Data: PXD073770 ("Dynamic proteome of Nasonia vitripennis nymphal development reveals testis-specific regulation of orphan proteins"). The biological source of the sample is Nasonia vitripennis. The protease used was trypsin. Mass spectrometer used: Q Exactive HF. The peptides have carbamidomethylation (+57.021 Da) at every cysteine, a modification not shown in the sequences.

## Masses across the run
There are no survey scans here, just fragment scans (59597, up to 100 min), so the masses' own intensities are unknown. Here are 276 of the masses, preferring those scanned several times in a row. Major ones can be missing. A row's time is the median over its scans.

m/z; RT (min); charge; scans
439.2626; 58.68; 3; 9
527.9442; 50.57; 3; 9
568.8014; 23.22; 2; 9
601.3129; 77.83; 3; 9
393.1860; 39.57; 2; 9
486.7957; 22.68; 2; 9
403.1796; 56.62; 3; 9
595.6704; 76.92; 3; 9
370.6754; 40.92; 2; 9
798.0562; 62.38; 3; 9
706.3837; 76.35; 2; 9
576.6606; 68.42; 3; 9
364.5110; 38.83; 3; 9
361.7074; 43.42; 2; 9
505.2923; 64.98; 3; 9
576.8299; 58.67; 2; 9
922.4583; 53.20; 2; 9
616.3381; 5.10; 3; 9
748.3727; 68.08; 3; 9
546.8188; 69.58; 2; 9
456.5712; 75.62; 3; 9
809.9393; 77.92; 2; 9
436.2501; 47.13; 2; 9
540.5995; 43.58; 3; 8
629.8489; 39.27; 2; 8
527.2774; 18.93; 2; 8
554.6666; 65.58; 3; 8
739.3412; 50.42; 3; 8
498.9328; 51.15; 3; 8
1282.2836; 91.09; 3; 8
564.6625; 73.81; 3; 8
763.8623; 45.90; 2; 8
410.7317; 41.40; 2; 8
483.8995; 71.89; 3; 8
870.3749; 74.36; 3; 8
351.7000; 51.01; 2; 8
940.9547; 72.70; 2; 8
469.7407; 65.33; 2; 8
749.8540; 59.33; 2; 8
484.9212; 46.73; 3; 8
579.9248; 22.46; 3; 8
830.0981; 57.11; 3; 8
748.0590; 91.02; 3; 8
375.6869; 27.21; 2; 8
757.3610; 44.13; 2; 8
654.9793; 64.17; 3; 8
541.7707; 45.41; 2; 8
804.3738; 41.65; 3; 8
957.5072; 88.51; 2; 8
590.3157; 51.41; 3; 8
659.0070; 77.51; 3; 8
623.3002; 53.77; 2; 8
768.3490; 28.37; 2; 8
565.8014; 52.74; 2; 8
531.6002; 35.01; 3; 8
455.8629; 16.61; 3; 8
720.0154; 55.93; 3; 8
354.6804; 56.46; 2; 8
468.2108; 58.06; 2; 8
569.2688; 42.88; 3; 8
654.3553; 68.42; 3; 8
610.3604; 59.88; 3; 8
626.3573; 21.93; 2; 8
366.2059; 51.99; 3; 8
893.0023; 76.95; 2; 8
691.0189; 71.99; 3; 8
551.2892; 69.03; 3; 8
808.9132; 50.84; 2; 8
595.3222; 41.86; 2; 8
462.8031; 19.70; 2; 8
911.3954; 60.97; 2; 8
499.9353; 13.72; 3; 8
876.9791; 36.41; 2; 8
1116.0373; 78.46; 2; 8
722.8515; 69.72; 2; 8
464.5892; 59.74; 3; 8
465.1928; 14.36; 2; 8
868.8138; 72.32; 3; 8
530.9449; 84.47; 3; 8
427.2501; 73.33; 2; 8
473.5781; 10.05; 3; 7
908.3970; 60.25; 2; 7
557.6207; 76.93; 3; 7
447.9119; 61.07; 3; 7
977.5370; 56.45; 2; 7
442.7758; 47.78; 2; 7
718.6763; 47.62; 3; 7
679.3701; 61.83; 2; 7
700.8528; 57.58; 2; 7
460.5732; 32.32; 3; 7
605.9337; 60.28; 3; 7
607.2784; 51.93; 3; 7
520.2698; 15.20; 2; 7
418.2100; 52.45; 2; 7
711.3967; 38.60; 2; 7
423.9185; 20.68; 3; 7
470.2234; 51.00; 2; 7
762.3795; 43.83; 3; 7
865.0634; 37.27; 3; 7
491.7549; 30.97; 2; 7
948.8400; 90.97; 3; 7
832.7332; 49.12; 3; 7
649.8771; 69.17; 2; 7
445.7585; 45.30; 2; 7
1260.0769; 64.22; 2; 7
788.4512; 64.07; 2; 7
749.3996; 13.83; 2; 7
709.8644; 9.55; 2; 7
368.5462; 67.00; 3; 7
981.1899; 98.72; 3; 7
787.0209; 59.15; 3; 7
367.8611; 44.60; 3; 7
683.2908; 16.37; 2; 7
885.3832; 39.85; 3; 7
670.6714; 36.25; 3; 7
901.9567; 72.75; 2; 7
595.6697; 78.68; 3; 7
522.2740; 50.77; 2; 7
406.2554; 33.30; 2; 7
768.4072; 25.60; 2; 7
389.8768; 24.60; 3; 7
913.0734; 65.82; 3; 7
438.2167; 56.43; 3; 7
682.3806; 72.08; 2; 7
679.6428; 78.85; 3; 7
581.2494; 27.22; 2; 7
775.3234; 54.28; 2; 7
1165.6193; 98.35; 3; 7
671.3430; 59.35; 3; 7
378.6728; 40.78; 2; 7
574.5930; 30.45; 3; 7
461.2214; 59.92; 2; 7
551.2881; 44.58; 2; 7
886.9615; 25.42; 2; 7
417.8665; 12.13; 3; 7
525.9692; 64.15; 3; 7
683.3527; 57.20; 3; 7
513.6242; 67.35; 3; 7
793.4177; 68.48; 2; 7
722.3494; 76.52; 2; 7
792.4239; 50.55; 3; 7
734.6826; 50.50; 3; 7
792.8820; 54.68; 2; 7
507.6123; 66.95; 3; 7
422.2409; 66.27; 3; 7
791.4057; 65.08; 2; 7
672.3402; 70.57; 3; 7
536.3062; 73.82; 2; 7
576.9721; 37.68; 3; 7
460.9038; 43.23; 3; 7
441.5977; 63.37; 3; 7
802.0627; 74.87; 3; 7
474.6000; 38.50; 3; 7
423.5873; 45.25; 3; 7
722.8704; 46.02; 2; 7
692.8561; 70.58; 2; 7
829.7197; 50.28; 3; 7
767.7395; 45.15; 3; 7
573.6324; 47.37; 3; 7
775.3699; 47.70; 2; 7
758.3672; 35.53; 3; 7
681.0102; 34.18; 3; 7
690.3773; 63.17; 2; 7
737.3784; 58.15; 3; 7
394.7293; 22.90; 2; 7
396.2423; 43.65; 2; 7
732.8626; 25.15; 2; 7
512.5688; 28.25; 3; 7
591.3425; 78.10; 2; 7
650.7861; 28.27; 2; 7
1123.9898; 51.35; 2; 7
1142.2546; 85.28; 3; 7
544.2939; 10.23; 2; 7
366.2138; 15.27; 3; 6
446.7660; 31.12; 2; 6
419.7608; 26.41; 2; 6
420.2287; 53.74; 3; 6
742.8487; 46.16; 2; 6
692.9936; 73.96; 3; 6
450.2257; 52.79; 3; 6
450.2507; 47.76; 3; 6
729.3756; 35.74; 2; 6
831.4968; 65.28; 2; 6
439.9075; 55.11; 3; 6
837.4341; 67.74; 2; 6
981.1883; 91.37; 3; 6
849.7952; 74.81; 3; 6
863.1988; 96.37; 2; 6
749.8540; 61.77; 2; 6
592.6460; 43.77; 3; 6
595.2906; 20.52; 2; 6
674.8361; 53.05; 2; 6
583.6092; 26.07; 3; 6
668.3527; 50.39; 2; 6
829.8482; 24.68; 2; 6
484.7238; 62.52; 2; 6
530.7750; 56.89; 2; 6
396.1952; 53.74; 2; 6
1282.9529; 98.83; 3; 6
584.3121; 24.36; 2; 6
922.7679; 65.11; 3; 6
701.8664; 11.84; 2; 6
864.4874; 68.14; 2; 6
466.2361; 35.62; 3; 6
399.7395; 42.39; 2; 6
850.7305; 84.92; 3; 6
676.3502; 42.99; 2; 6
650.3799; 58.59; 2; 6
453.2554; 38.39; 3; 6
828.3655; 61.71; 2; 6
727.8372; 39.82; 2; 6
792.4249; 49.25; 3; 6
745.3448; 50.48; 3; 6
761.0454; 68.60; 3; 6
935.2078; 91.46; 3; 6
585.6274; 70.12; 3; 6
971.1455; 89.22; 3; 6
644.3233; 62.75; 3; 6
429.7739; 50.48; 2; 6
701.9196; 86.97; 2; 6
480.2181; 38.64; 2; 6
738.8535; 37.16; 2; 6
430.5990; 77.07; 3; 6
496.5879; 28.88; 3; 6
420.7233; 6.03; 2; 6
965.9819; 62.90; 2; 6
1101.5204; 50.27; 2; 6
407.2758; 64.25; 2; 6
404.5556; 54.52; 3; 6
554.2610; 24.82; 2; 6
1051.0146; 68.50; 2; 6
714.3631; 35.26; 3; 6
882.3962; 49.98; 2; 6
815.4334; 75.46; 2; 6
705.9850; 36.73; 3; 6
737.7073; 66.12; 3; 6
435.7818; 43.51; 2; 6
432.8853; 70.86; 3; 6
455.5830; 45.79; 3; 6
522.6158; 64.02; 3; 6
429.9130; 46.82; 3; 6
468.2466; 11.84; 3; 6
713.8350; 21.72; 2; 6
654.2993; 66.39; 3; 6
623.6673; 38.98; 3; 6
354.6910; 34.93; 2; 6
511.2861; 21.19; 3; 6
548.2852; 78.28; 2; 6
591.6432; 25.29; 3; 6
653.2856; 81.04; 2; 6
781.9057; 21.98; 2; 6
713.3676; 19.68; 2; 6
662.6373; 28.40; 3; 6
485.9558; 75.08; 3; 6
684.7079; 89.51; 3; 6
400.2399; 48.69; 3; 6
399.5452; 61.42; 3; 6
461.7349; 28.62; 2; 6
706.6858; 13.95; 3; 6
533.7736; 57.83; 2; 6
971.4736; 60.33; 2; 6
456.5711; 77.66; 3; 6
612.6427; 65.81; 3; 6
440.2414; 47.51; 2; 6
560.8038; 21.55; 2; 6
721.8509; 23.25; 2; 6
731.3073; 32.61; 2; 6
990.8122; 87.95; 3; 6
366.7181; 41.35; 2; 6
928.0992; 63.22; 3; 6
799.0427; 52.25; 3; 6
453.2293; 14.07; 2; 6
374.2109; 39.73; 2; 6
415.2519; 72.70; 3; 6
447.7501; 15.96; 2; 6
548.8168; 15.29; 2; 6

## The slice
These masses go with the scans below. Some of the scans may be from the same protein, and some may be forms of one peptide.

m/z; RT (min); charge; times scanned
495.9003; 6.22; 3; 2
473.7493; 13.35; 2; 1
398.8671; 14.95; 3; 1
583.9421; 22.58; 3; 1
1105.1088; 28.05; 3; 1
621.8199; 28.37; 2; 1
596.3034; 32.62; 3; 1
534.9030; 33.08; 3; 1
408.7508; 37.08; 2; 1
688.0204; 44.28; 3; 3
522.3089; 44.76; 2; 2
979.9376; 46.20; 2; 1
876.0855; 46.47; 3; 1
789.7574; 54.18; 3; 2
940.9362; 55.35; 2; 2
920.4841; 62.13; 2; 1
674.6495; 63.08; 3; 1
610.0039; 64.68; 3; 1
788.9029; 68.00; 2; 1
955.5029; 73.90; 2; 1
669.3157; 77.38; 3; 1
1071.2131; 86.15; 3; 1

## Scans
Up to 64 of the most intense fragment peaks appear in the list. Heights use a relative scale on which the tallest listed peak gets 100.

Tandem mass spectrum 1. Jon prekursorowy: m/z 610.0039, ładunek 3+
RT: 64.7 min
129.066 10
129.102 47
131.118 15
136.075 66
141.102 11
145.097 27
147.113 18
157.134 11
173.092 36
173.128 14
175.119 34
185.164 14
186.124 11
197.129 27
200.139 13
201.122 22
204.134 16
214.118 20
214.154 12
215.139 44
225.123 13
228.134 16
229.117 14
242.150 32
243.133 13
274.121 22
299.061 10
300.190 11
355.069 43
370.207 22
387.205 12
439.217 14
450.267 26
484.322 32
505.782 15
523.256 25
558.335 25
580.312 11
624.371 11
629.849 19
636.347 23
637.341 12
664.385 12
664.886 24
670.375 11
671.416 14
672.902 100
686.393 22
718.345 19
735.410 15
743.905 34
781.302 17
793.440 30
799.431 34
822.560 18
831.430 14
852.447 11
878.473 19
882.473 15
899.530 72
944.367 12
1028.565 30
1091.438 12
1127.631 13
Rank 1: CQQLGAKLEQLGALAAR with an M+1 precursor (prob. 0.50)
From: Spectrin alpha chain (A0A7M7QRC4), if the peptide is right
Peak annotations: 175.12 y1 | 558.34 y6 | 671.42 y7

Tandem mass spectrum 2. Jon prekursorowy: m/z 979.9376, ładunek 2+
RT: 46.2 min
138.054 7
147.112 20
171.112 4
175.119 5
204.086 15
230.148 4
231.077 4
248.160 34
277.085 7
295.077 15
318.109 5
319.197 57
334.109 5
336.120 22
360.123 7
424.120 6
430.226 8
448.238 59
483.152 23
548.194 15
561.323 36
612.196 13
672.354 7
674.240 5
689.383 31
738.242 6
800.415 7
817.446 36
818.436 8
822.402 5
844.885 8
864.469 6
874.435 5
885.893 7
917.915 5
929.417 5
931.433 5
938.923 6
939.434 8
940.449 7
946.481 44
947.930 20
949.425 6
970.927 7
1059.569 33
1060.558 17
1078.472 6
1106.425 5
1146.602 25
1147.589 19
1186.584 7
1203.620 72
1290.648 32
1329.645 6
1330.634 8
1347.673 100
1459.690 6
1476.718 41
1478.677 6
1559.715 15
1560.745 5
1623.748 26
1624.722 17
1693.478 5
Rank 1: TSM[Oxidation]M[Oxidation]EGSGSLEQQLEATK (prob. 0.99)
From: Spectrin alpha chain (A0A7M7QRC4)
Peak annotations: 147.11 y1 | 230.15 y2-18 | 248.16 y2 | 277.09 internal-M[Oxidation]E | 295.08 internal-M[Oxidation]M[Oxidation] | 318.11 b3-18 | 319.20 y3 | 334.11 internal-M[Oxidation]EG | 336.12 b3 | 424.12 internal-M[Oxidation]M[Oxidation]E | 430.23 y4-18 | 448.24 y4 | 483.15 b4 | 561.32 y5 | 612.20 b5 | 672.35 y6-17 | 689.38 y6 | 738.24 b7-18 | 800.42 y7-17 | 817.45 y7 | 885.89 y16(2+) | 929.42 y17(2+) | 946.48 y8 | 970.93 precursor-18(2+) | 1059.57 y9 | 1146.60 y10 | 1186.58 y11-17 | 1203.62 y11 | 1290.65 y12 | 1329.65 y13-18 | 1330.63 y13-17 | 1347.67 y13 | 1459.69 y14-17 | 1476.72 y14 | 1623.75 y15

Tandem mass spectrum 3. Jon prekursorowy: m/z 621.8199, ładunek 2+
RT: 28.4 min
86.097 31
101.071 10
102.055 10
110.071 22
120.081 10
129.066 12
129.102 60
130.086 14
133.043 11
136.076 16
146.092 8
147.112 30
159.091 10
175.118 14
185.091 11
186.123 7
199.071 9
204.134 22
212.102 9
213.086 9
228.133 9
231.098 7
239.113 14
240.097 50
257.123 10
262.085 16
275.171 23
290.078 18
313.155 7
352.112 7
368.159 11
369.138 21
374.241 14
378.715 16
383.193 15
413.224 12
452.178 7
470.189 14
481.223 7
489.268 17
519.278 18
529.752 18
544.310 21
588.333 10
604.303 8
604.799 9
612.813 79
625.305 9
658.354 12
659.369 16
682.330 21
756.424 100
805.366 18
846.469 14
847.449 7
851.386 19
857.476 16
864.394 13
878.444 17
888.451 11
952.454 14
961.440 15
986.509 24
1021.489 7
Rank 1: QQETPAVDVAGK (prob. 0.99)
From: Spectrin alpha chain (A0A7M7QRC4)
Peak annotations: 101.07 a1 | 102.06 imm. E | 129.07 internal-AG | 129.10 y1-18 | 130.09 y1-17 | 147.11 y1 | 186.12 y2-18 | 204.13 y2 | 213.09 internal-ET-18 | 228.13 internal-VAG | 231.10 internal-ET | 239.11 b2-18 | 240.10 b2-17 | 257.12 b2 | 275.17 y3 | 368.16 b3-18 | 369.14 b3-17 | 374.24 y4 | 378.72 y8(2+) | 383.19 internal-PAVD | 470.19 b4-17 | 489.27 y5 | 588.33 y6 | 612.81 precursor-18(2+) | 659.37 y7 | 756.42 y8 | 851.39 b8-18 | 857.48 y9 | 986.51 y10 | 1021.49 b10-18

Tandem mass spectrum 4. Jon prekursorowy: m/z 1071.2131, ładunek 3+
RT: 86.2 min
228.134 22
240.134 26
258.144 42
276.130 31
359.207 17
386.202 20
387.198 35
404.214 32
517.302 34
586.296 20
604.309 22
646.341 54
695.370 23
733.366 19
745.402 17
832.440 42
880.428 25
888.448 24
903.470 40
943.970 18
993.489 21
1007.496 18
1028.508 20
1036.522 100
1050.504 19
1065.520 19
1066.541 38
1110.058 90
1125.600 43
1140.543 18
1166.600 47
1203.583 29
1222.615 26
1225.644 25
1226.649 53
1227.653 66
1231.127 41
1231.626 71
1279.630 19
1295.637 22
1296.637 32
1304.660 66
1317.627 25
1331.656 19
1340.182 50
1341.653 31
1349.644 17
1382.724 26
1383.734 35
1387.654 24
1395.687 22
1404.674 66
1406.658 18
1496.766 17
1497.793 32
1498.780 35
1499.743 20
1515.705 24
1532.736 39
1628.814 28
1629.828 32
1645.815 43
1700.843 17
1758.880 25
Rank 1: VGTFQAFELFGQQLLQSNHYASVEIQEK (prob. 0.90)
From: Spectrin alpha chain (A0A7M7QRC4)
Peak annotations: 240.13 b3-18 | 258.14 b3 | 386.20 y3-18 | 387.20 b4-18 | 404.21 y3 | 517.30 y4 | 586.30 b6-18 | 604.31 b6 | 646.34 y5 | 733.37 b7-18 | 745.40 y6 | 832.44 y7 | 880.43 b8 | 903.47 y8 | 943.97 y16(2+) | 993.49 b9 | 1036.52 y18(2+) | 1065.52 precursor-17(3+) | 1066.54 y9 | 1110.06 y19(2+) | 1166.60 y20(2+) | 1203.58 y10 | 1222.62 y21-17(2+) | 1231.13 y21(2+) | 1231.63 y21(2+) isotope | 1295.64 y22-18(2+) | 1304.66 y22(2+) | 1317.63 y11 | 1331.66 y23-17(2+) | 1340.18 y23(2+) | 1387.65 y12-17 | 1395.69 b25-18(2+) | 1404.67 y12 | 1515.71 y13-17 | 1532.74 y13 | 1628.81 y14-17 | 1629.83 y14-17 isotope | 1645.82 y14 | 1758.88 y15

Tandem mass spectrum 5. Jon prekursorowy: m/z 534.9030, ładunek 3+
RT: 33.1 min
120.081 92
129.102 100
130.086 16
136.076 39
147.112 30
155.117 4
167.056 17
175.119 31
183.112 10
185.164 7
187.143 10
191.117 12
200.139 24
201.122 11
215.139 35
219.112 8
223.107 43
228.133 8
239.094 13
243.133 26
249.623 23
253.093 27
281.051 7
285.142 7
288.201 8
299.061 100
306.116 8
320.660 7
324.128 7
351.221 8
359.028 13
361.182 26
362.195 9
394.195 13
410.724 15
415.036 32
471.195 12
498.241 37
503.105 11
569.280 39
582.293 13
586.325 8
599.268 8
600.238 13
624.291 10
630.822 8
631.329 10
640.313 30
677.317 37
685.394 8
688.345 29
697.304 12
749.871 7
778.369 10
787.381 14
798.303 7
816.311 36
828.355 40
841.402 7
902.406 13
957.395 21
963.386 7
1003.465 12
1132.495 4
Rank 1: HDAFETDFAAHGER (prob. 0.99)
From: Spectrin alpha chain (A0A7M7QRC4)
Peak annotations: 120.08 imm. F | 175.12 y1 | 249.62 y4(2+) | 253.09 b2 | 285.14 y5(2+) | 306.12 b3-18 | 320.66 y6(2+) | 324.13 b3 | 361.18 y3 | 394.20 y7(2+) | 471.20 b4 | 498.24 y4 | 569.28 y5 | 600.24 b5 | 640.31 y6 | 787.38 y7 | 798.30 b7-18 | 816.31 b7 | 902.41 y8 | 963.39 b8 | 1003.47 y9 | 1132.50 y10

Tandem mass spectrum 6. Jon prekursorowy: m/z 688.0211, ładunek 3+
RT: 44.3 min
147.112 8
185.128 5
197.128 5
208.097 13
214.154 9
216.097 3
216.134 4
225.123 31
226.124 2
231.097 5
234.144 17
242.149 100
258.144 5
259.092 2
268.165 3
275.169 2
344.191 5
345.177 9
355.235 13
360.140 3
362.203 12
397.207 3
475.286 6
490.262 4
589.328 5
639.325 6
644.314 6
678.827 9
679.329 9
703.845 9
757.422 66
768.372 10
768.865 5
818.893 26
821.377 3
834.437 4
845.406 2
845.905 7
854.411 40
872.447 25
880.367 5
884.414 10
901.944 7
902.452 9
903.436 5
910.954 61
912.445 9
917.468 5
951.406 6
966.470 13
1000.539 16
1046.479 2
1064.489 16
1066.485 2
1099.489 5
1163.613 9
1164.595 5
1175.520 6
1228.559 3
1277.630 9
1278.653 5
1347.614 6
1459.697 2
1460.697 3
Rank 1: LQLATEENYKDPANIQSK (prob. 0.99)
From: Spectrin alpha chain (A0A7M7QRC4)
Peak annotations: 147.11 y1 | 185.13 internal-LA | 214.15 a2 | 216.10 internal-QS | 216.13 y2-18 | 225.12 b2-17 | 231.10 internal-TE | 234.14 y2 | 242.15 b2 | 259.09 internal-EE | 344.19 y3-18 | 345.18 y3-17 | 355.24 b3 | 360.14 internal-TEE | 362.20 y3 | 475.29 y4 | 589.33 y5 | 639.33 y11(2+) | 644.31 b11-18(2+) | 703.85 y12(2+) | 757.42 y7 | 768.37 y13(2+) | 818.89 y14(2+) | 845.41 y15-18(2+) | 845.91 y15-17(2+) | 854.41 y15(2+) | 872.45 y8 | 901.94 y16-18(2+) | 902.45 y16-18(2+) isotope | 910.95 y16(2+) | 966.47 y17-17(2+) | 1000.54 y9 | 1163.61 y10 | 1277.63 y11

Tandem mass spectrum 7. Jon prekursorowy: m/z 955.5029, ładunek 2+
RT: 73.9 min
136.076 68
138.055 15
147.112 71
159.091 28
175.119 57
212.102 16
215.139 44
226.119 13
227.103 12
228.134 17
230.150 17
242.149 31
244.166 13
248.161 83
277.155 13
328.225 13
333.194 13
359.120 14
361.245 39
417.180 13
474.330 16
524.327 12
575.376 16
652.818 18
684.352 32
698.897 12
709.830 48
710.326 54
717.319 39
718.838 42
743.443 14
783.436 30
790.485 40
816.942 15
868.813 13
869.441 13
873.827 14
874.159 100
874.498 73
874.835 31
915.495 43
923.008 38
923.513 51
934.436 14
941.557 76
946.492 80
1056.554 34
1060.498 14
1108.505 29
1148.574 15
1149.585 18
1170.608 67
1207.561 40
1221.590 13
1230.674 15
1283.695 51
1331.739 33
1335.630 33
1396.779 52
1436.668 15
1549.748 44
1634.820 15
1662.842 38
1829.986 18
Rank 1: SEEFGRDLSSVQTLLTK (prob. 0.90)
From: Spectrin alpha chain (A0A7M7QRC4)
Peak annotations: 147.11 y1 | 230.15 y2-18 | 248.16 y2 | 328.23 internal-TLL | 361.25 y3 | 474.33 y4 | 575.38 y5 | 709.83 b13-18(2+) | 710.33 b13-17(2+) | 718.84 b13(2+) | 934.44 b8 | 946.49 precursor-18(2+) | 1108.51 b10 | 1207.56 b11 | 1335.63 b12 | 1436.67 b13 | 1549.75 b14 | 1662.84 b15

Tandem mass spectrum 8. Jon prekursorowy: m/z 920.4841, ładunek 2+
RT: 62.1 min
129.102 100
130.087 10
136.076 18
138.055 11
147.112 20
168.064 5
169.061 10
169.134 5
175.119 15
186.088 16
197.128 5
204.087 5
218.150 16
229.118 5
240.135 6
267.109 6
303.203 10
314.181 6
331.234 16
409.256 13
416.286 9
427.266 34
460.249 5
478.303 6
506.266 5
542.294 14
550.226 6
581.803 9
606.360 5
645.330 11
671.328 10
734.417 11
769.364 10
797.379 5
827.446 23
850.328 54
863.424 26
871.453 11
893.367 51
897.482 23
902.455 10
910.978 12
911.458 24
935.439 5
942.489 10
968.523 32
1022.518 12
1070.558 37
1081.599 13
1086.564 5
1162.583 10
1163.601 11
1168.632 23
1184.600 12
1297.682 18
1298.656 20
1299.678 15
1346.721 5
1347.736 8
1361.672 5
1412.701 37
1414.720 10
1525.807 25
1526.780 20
Rank 1: GQKLDESLAYQQFLAK with an M+1 precursor (prob. 0.99)
From: Spectrin alpha chain (A0A7M7QRC4)
Peak annotations: 129.10 y1-18 | 130.09 y1-17 | 136.08 imm. Y | 147.11 y1 | 169.06 b2-17 | 186.09 b2 | 218.15 y2 | 229.12 internal-LD | 314.18 b3 | 331.23 y3 | 409.26 b4-18 | 427.27 b4 | 478.30 y4 | 542.29 b5 | 606.36 y5 | 671.33 b6 | 734.42 y6 | 827.45 y14(2+) | 871.45 b8 | 897.48 y7 | 910.98 precursor-18(2+) | 911.46 precursor-17(2+) | 942.49 b9 | 968.52 y8 | 1081.60 y9 | 1168.63 y10 | 1297.68 y11 | 1361.67 b12 | 1412.70 y12 | 1525.81 y13

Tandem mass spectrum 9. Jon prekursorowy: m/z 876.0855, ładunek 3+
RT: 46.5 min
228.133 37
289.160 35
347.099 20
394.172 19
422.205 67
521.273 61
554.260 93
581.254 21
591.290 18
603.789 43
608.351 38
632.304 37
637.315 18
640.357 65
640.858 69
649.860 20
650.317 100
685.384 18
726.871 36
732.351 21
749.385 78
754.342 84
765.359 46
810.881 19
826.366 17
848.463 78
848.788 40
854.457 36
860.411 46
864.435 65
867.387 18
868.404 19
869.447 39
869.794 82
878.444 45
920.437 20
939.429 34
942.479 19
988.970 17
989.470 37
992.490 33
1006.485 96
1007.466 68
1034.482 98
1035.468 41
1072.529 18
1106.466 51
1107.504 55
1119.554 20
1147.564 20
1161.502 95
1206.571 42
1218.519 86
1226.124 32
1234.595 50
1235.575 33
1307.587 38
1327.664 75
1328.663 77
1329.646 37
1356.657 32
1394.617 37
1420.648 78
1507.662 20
Rank 1: GKENHAQVQDVGEDLEQVEVM[Oxidation]QK (prob. 0.99)
From: Spectrin alpha chain (A0A7M7QRC4)
Peak annotations: 228.13 internal-QV | 422.21 y3 | 521.27 y4 | 554.26 b10(2+) | 603.79 b11(2+) | 632.30 b12(2+) | 637.32 b6 | 650.32 y5 | 685.38 y6-64 | 732.35 y6-17 | 749.39 y6 | 754.34 b14(2+) | 765.36 b7 | 810.88 b15(2+) | 860.41 y7-17 | 864.44 b8 | 939.43 b17(2+) | 988.97 b18(2+) | 989.47 y8-17 | 992.49 b9 | 1006.49 y8 | 1107.50 b10 | 1119.55 y9 | 1206.57 b11 | 1234.60 y10 | 1356.66 y12-64 | 1420.65 y12 | 1507.66 b14

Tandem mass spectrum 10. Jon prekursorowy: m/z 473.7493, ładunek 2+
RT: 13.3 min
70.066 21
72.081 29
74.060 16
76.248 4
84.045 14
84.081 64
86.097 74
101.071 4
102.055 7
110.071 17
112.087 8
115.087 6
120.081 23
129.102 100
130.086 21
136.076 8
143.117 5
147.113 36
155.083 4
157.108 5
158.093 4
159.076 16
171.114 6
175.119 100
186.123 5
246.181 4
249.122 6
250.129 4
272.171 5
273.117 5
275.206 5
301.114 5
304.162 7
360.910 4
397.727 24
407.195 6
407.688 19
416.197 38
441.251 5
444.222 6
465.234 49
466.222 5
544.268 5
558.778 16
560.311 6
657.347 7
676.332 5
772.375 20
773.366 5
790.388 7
Rank 1: RCQVLDR (prob. 0.95)
From: Spectrin alpha chain (A0A7M7QRC4)
Peak annotations: 72.08 imm. V | 84.05 imm. Q-17 | 86.10 imm. L/I | 101.07 imm. Q | 112.09 imm. R-17 | 157.11 y1-18 | 158.09 y1-17 | 175.12 y1 | 273.12 y2-17 | 465.23 precursor-17(2+) | 544.27 b4 | 657.35 b5 | 772.38 b6 | 773.37 y6-17 | 790.39 y6

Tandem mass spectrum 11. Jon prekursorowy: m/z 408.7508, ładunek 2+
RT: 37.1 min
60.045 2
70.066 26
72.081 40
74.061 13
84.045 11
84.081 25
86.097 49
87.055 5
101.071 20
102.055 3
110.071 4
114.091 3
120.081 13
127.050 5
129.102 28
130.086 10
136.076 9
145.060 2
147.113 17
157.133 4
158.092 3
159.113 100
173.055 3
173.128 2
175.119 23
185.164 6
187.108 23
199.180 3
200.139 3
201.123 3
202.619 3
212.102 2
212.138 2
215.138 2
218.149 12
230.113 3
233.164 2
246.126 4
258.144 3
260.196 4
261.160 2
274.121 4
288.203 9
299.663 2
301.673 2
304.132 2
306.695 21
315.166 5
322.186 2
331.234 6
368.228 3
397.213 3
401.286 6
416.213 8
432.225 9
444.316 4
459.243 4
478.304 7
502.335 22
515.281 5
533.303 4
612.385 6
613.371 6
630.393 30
Rank 1: SVQTLLR (prob. 0.98)
From: Spectrin alpha chain (A0A7M7QRC4)
Peak annotations: 60.05 a1 | 72.08 imm. V | 74.06 imm. T | 84.05 imm. Q-17 | 86.10 imm. L/I | 101.07 imm. Q | 158.09 y1-17 | 159.11 a2 | 175.12 y1 | 187.11 b2 | 212.10 internal-QT-18 | 215.14 internal-TL | 230.11 internal-QT | 288.20 y2 | 306.70 y5-18(2+) | 315.17 b3 | 401.29 y3 | 416.21 b4 | 502.34 y4 | 612.39 y5-18 | 613.37 y5-17 | 630.39 y5

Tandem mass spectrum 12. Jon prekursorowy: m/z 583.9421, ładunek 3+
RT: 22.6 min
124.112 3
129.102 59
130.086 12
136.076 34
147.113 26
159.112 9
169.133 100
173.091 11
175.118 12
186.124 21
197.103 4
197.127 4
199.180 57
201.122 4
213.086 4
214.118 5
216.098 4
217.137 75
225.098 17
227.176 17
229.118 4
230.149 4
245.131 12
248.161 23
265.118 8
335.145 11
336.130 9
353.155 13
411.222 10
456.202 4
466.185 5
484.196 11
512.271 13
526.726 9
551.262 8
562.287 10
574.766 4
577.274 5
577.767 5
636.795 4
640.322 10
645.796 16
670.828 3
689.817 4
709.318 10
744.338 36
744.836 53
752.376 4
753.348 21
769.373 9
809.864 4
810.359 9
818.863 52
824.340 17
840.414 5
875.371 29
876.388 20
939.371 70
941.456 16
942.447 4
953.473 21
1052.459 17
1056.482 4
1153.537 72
Rank 1: LMQSHPDTAEQTYTK (prob. 0.99)
From: Spectrin alpha chain (A0A7M7QRC4)
Peak annotations: 129.10 y1-18 | 130.09 y1-17 | 136.08 imm. Y | 147.11 y1 | 173.09 internal-TA | 197.10 internal-SH-28 | 213.09 internal-PD | 216.10 internal-QS | 217.14 a2 | 225.10 internal-SH | 230.15 y2-18 | 245.13 b2 | 248.16 y2 | 265.12 internal-TY | 335.15 internal-QSH-18 | 353.16 internal-QSH | 411.22 y3 | 484.20 internal-MQSH | 512.27 y4 | 577.27 y10(2+) | 636.80 y11-18(2+) | 640.32 y5 | 645.80 y11(2+) | 744.34 y13-18(2+) | 744.84 y13-17(2+) | 753.35 y13(2+) | 769.37 y6 | 809.86 y14-18(2+) | 810.36 y14-17(2+) | 818.86 y14(2+) | 840.41 y7 | 941.46 y8 | 1056.48 y9 | 1153.54 y10

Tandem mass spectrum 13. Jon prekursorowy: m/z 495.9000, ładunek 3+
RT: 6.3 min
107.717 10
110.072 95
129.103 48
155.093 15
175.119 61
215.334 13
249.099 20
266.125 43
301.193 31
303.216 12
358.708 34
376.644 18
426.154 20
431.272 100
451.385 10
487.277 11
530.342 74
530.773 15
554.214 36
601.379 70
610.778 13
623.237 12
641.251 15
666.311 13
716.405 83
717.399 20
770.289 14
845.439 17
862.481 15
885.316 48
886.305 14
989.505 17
Rank 1: HQCAGSEDAVQKR (prob. 0.99)
From: Spectrin alpha chain (A0A7M7QRC4)
Peak annotations: 110.07 imm. H | 175.12 y1 | 249.10 b4(2+) | 266.13 b2 | 301.19 y5(2+) | 303.22 y2 | 358.71 y6(2+) | 376.64 b7-18(2+) | 426.15 b3 | 431.27 y3 | 530.34 y4 | 530.77 y10(2+) | 554.21 b5 | 601.38 y5 | 623.24 b6-18 | 641.25 b6 | 666.31 y12-17(2+) | 716.41 y6 | 770.29 b7 | 845.44 y7 | 885.32 b8 | 989.51 y9

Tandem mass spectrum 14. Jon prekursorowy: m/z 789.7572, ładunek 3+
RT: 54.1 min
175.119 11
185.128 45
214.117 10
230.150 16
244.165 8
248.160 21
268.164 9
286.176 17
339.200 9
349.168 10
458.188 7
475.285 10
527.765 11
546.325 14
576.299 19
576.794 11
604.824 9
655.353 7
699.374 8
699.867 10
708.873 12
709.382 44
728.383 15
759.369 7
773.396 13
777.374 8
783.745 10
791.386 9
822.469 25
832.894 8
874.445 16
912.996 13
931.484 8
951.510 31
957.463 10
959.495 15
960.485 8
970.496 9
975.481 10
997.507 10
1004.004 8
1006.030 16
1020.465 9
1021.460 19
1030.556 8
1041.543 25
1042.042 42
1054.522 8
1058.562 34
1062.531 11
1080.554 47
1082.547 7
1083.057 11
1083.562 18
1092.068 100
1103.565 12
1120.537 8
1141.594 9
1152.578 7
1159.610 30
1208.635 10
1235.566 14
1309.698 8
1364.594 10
Rank 1: AITAADRPYVTKEELYANLTK (prob. 0.99)
From: Spectrin alpha chain (A0A7M7QRC4)
Peak annotations: 185.13 b2 | 230.15 y2-18 | 248.16 y2 | 268.16 b3-18 | 286.18 b3 | 339.20 b4-18 | 475.29 y4 | 546.33 y5 | 604.82 y10(2+) | 655.35 y11(2+) | 699.37 b7 | 699.87 b13-18(2+) | 708.87 b13(2+) | 709.38 y6 | 728.38 y19(3+) | 773.40 b14(2+) | 783.75 precursor-18(3+) | 822.47 y7 | 913.00 y15(2+) | 951.51 y8 | 959.50 b9 | 970.50 y16(2+) | 997.51 y17-17(2+) | 1004.00 b18(2+) | 1006.03 y17(2+) | 1041.54 y18(2+) | 1042.04 y18(2+) isotope | 1058.56 b10 | 1062.53 y9-18 | 1080.55 y9 | 1083.06 y19-18(2+) | 1083.56 y19-17(2+) | 1092.07 y19(2+) | 1141.59 b11-18 | 1159.61 b11 | 1208.64 y10 | 1309.70 y11

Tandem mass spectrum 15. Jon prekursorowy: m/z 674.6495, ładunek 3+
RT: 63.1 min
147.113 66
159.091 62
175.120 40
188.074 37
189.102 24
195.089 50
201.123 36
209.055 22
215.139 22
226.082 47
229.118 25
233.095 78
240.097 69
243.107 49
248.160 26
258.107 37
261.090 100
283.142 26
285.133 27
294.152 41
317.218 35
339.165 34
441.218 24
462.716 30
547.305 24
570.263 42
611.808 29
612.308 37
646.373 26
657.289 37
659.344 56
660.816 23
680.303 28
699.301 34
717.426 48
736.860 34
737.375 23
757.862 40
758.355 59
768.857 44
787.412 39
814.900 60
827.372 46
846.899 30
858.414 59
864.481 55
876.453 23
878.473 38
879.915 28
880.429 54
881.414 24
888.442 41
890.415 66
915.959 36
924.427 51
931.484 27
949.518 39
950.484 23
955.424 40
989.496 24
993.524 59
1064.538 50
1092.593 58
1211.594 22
Rank 1: NQSGVSEGALKEFSM[Oxidation]M[Oxidation]FK (prob. 0.90)
From: Spectrin alpha chain (A0A7M7QRC4)
Peak annotations: 147.11 y1 | 226.08 b2-17 | 243.11 b2 | 441.22 y3 | 660.82 y11(2+) | 736.86 y13-64(2+) | 758.36 y6-64 | 768.86 y13(2+) | 814.90 y15-64(2+) | 846.90 y15(2+) | 858.41 y16-64(2+) | 881.41 y16-18(2+) | 890.42 y16(2+)
Probably mixed in: EQVEFAVEAISK [z=2] - 258.11 b2 | 547.31 y5 | 646.37 y6 | 864.48 y8 | 993.52 y9 | 1092.59 y10

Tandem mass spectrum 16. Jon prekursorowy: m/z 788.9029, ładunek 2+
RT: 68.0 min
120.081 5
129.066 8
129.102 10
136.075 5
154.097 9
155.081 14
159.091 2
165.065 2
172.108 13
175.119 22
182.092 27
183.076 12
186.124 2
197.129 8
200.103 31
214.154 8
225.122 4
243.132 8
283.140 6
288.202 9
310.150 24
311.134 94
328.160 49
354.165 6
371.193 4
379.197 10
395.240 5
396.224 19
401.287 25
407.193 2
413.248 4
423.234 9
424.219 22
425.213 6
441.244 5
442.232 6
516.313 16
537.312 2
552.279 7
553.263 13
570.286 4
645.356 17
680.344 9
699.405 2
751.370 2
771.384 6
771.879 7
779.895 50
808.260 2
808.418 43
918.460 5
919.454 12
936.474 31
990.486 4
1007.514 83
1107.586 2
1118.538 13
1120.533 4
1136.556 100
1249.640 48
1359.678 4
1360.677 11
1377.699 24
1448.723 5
Rank 1: QAQIEAQYEDLLR (prob. 0.99)
From: Spectrin alpha chain (A0A7M7QRC4)
Peak annotations: 136.08 imm. Y | 172.11 a2 | 175.12 y1 | 182.09 b2-18 | 183.08 b2-17 | 200.10 b2 | 225.12 internal-IE-18 | 243.13 internal-IE | 288.20 y2 | 310.15 b3-18 | 311.13 b3-17 | 328.16 b3 | 371.19 internal-QIE | 401.29 y3 | 413.25 a4 | 423.23 b4-18 | 424.22 b4-17 | 441.24 b4 | 442.23 internal-AQIE | 516.31 y4 | 552.28 b5-18 | 553.26 b5-17 | 570.29 b5 | 645.36 y5 | 680.34 y11-18(2+) | 751.37 b7-18 | 779.90 precursor-18(2+) | 808.42 y6 | 918.46 y7-18 | 919.45 y7-17 | 936.47 y7 | 990.49 y8-17 | 1007.51 y8 | 1118.54 y9-18 | 1136.56 y9 | 1249.64 y10 | 1359.68 y11-18 | 1360.68 y11-17 | 1377.70 y11 | 1448.72 y12

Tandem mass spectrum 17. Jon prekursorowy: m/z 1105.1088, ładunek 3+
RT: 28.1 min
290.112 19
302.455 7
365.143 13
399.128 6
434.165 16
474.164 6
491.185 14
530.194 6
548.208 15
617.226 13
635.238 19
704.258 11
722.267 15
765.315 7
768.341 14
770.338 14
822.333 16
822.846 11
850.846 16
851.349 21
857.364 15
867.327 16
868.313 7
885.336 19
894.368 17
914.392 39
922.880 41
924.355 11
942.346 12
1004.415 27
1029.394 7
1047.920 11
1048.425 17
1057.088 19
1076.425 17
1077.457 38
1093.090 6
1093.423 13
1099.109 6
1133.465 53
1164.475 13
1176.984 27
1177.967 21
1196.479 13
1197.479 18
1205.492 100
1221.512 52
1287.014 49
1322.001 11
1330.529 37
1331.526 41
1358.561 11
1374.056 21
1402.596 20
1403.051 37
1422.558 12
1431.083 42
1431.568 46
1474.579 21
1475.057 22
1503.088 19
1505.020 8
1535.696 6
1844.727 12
Rank 1: not identified

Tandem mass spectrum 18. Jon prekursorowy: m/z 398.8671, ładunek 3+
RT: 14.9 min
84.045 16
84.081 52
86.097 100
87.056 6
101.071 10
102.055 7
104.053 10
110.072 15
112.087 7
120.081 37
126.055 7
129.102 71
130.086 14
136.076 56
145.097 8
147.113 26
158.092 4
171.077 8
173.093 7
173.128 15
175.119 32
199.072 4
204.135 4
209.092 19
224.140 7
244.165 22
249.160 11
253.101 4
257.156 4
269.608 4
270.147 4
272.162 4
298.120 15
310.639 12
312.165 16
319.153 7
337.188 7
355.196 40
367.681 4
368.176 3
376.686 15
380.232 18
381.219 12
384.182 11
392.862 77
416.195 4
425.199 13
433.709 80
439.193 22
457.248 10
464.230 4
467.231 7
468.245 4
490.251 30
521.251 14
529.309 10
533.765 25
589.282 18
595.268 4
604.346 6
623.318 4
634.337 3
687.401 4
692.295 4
Rank 1: QSINERYER (prob. 0.99)
From: Spectrin alpha chain (A0A7M7QRC4)
Peak annotations: 84.05 imm. E-18 | 86.10 imm. L/I | 87.06 imm. N | 101.07 a1 | 102.06 imm. E | 112.09 imm. R-17 | 136.08 imm. Y | 158.09 y1-17 | 175.12 y1 | 199.07 b2-17 | 312.17 y4(2+) | 367.68 y5-18(2+) | 368.18 y5-17(2+) | 376.69 y5(2+) | 392.86 precursor-18(3+) | 425.20 y6-17(2+) | 433.71 y6(2+) | 490.25 y7(2+) | 533.77 y8(2+) | 623.32 y4

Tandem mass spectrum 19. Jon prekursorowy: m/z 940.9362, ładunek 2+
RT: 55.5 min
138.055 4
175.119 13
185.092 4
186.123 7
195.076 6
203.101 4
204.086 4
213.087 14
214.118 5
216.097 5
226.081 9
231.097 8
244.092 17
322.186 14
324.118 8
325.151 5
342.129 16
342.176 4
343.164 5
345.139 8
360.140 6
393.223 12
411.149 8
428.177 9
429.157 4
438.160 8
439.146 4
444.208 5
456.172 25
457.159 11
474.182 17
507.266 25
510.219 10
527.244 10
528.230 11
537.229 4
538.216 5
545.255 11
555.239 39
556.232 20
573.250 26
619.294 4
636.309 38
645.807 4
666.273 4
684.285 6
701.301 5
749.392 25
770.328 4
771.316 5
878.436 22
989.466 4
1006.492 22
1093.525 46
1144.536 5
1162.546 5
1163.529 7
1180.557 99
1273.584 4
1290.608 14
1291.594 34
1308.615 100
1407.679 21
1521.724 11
Rank 1: ETENVQSSQEIENAFR (prob. 0.99)
From: Spectrin alpha chain (A0A7M7QRC4)
Peak annotations: 175.12 y1 | 186.12 internal-NV-28 | 203.10 a2 | 213.09 b2-18 | 214.12 internal-NV | 216.10 internal-QS | 226.08 internal-EN-18 | 231.10 b2 | 244.09 internal-EN | 322.19 y2 | 342.13 b3-18 | 342.18 internal-NVQ | 345.14 internal-TEN | 360.14 b3 | 393.22 y3 | 444.21 internal-TENV | 456.17 b4-18 | 457.16 b4-17 | 474.18 b4 | 507.27 y4 | 545.26 a5 | 555.24 b5-18 | 573.25 b5 | 636.31 y5 | 645.81 y11-18(2+) | 684.29 b6-17 | 749.39 y6 | 770.33 b7-18 | 771.32 b7-17 | 878.44 y7 | 989.47 y8-17 | 1006.49 y8 | 1093.53 y9 | 1162.55 y10-18 | 1163.53 y10-17 | 1180.56 y10 | 1290.61 y11-18 | 1291.59 y11-17 | 1308.62 y11 | 1407.68 y12 | 1521.72 y13

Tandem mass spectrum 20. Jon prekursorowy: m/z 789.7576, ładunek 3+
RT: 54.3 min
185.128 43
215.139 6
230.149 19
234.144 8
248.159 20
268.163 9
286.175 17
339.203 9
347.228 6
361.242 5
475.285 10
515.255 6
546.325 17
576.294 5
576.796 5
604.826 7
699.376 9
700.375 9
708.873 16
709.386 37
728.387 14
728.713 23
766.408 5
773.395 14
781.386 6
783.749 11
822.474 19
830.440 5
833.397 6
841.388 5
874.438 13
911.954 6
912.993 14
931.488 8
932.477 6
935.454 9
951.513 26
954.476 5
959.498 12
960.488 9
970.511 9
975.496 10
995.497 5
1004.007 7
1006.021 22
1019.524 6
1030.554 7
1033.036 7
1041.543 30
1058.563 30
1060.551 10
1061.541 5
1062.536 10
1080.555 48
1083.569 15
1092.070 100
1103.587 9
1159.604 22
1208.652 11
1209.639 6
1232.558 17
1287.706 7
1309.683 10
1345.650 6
Same precursor as scan 14 and at about the same time. Recurring here: that scan's y10, y10(2+), y11, y15(2+), y16(2+), y17(2+), y18(2+) and y19(2+).
Rank 1: AITAADRPYVTKEELYANLTK (prob. 0.99)
From: Spectrin alpha chain (A0A7M7QRC4)
Peak annotations: 185.13 b2 | 215.14 internal-IT | 230.15 y2-18 | 248.16 y2 | 268.16 b3-18 | 286.18 b3 | 339.20 b4-18 | 361.24 y3 | 475.29 y4 | 546.33 y5 | 604.83 y10(2+) | 699.38 b7 | 708.87 b13(2+) | 709.39 y6 | 773.40 b14(2+) | 783.75 precursor-18(3+) | 822.47 y7 | 912.99 y15(2+) | 951.51 y8 | 959.50 b9 | 970.51 y16(2+) | 995.50 b18-17(2+) | 1004.01 b18(2+) | 1006.02 y17(2+) | 1033.04 y18-17(2+) | 1041.54 y18(2+) | 1058.56 b10 | 1060.55 b19(2+) | 1062.54 y9-18 | 1080.56 y9 | 1092.07 y19(2+) | 1159.60 b11 | 1208.65 y10 | 1287.71 b12 | 1309.68 y11

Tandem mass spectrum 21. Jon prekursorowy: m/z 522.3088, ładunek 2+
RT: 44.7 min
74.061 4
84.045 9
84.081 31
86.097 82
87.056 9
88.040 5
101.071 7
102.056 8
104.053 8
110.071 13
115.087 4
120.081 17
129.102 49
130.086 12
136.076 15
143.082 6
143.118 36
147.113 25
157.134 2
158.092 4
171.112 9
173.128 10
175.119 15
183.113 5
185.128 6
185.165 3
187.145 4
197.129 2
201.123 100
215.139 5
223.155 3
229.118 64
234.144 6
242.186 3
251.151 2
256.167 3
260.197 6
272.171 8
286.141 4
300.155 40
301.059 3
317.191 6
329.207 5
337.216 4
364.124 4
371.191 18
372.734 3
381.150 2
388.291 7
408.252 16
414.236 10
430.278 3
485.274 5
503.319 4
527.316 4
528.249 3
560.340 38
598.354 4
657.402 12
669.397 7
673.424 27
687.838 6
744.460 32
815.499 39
Rank 1: DLAALGDKIK (prob. 0.99)
From: Spectrin alpha chain (A0A7M7QRC4)
Peak annotations: 84.08 imm. K-17 | 86.10 imm. L/I | 88.04 a1 | 115.09 internal-AA-28 | 129.10 y1-18 | 130.09 y1-17 | 143.08 internal-AA | 143.12 internal-LG-28 | 147.11 y1 | 157.13 internal-LA-28 | 171.11 internal-LG | 185.13 internal-LA | 201.12 a2 | 229.12 b2 | 242.19 y2-18 | 256.17 internal-LAA | 260.20 y2 | 286.14 internal-LGD | 300.16 b3 | 337.22 y6(2+) | 371.19 b4 | 372.73 y7(2+) | 388.29 y3 | 408.25 y8(2+) | 414.24 internal-LGDK | 503.32 y4 | 560.34 y5 | 673.42 y6 | 744.46 y7 | 815.50 y8

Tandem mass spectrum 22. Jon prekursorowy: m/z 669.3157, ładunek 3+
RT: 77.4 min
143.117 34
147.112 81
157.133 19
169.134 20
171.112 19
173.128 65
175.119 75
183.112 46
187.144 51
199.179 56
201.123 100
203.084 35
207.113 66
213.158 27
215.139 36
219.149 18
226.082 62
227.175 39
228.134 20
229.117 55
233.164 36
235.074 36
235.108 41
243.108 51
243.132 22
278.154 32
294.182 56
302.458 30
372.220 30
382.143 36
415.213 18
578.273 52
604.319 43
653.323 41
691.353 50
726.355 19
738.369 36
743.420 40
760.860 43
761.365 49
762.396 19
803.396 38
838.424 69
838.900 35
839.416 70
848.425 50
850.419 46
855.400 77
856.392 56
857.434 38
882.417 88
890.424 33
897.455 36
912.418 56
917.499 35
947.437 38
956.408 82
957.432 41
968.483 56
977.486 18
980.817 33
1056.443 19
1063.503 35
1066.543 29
Against scan 15, the neutral mass is about 16.00 Da lighter. Shared peaks include that scan's b2 and y1. Moved by the same mass, divided by the ion's charge: that scan's y13(2+) to 760.86, y15(2+) to 838.90, y16(2+) to 882.42.
Rank 1: NQSGVSEGALKEFSM[Oxidation]MFK (prob. 0.50) / NQSGVSEGALKEFSMM[Oxidation]FK (prob. 0.40)
From: Spectrin alpha chain (A0A7M7QRC4)
Peak annotations (first sequence): 147.11 y1 | 226.08 b2-17 | 243.11 b2 | 294.18 y2 | 760.86 y13(2+) | 761.37 y13(2+) isotope | 838.90 y15(2+) | 850.42 y16-64(2+) | 882.42 y16(2+)
Probably mixed in: LDNCYFKDIFIYHMK [z=3] - 229.12 b2 | 278.15 y2 | 415.21 y3 | 578.27 y4 | 691.35 y5 | 838.42 y6 | 1056.44 b8

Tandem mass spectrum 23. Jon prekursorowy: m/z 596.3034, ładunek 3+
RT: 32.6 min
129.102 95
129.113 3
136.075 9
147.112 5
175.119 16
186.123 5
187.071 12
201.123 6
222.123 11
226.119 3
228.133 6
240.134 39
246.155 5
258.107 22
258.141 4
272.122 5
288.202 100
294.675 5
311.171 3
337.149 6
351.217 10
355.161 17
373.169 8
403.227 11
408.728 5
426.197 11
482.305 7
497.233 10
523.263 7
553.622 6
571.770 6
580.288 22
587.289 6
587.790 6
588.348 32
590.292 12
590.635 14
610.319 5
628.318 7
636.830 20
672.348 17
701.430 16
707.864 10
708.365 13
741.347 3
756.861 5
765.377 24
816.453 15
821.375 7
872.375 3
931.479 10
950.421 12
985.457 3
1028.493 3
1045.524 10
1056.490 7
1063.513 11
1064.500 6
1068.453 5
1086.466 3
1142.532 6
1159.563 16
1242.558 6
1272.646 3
Rank 1: EKDAALNNDDLGKDLR (prob. 0.99)
From: Spectrin alpha chain (A0A7M7QRC4)
Peak annotations: 129.11 imm. R | 175.12 y1 | 186.12 internal-GK | 187.07 internal-DA | 228.13 internal-LN | 240.13 b2-18 | 258.11 internal-DAA | 258.14 b2 | 288.20 y2 | 294.68 y5(2+) | 351.22 y6(2+) | 355.16 b3-18 | 373.17 b3 | 403.23 y3 | 408.73 y7(2+) | 426.20 b4-18 | 497.23 b5-18 | 523.26 y9(2+) | 571.77 y10-17(2+) | 580.29 y10(2+) | 588.35 y5 | 590.29 precursor-18(3+) | 610.32 b6-18 | 628.32 b6 | 636.83 y11(2+) | 672.35 y12(2+) | 701.43 y6 | 707.86 y13(2+) | 708.37 y13(2+) isotope | 741.35 b14-18(2+) | 756.86 y14-17(2+) | 765.38 y14(2+) | 816.45 y7 | 931.48 y8 | 1028.49 y9-17 | 1045.52 y9 | 1068.45 b10-18 | 1086.47 b10 | 1142.53 y10-17 | 1159.56 y10 | 1272.65 y11

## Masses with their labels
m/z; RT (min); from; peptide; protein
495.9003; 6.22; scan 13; HQCAGSEDAVQKR; Spectrin alpha chain (A0A7M7QRC4)
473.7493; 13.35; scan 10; RCQVLDR; Spectrin alpha chain (A0A7M7QRC4)
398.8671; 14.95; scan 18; QSINERYER; Spectrin alpha chain (A0A7M7QRC4)
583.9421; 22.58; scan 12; LMQSHPDTAEQTYTK; Spectrin alpha chain (A0A7M7QRC4)
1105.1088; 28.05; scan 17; unassigned; -
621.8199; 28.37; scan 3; QQETPAVDVAGK; Spectrin alpha chain (A0A7M7QRC4)
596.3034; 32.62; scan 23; EKDAALNNDDLGKDLR; Spectrin alpha chain (A0A7M7QRC4)
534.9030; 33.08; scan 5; HDAFETDFAAHGER; Spectrin alpha chain (A0A7M7QRC4)
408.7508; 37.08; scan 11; SVQTLLR; Spectrin alpha chain (A0A7M7QRC4)
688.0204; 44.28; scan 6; LQLATEENYKDPANIQSK; Spectrin alpha chain (A0A7M7QRC4)
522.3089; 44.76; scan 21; DLAALGDKIK; Spectrin alpha chain (A0A7M7QRC4)
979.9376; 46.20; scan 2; TSM[Oxidation]M[Oxidation]EGSGSLEQQLEATK; Spectrin alpha chain (A0A7M7QRC4)
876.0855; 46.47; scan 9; GKENHAQVQDVGEDLEQVEVM[Oxidation]QK; Spectrin alpha chain (A0A7M7QRC4)
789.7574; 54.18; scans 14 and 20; AITAADRPYVTKEELYANLTK; Spectrin alpha chain (A0A7M7QRC4)
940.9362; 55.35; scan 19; ETENVQSSQEIENAFR; Spectrin alpha chain (A0A7M7QRC4)
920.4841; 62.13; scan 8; GQKLDESLAYQQFLAK with an M+1 precursor; Spectrin alpha chain (A0A7M7QRC4)
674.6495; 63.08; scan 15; NQSGVSEGALKEFSM[Oxidation]M[Oxidation]FK; Spectrin alpha chain (A0A7M7QRC4)
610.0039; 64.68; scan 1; CQQLGAKLEQLGALAAR with an M+1 precursor (only a guess); Spectrin alpha chain (A0A7M7QRC4), if the peptide is right
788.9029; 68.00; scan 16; QAQIEAQYEDLLR; Spectrin alpha chain (A0A7M7QRC4)
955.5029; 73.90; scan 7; SEEFGRDLSSVQTLLTK; Spectrin alpha chain (A0A7M7QRC4)
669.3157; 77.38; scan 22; NQSGVSEGALKEFSM[Oxidation]MFK (site uncertain); Spectrin alpha chain (A0A7M7QRC4)
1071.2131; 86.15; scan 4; VGTFQAFELFGQQLLQSNHYASVEIQEK; Spectrin alpha chain (A0A7M7QRC4)

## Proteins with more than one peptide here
- Scans 2, 3, 4, 5, 6, 7, 8, 9, 10, 11, 12, 13, 14, 15, 16, 18, 19, 20, 21, 22 and 23: 19 peptides of Spectrin alpha chain (A0A7M7QRC4). These scans cover residues 963-974, 1053-1065, 1096-1118, 1203-1225, 1233-1242, 1251-1265, 1344-1371, 1480-1486, 1525-1542, 1574-1586, 1694-1702, 1817-1832, 1866-1879, 1955-1971, 2180-2197, 2264-2281 and 2347-2383 of its 2421 residues. Scan 1 may belong here too.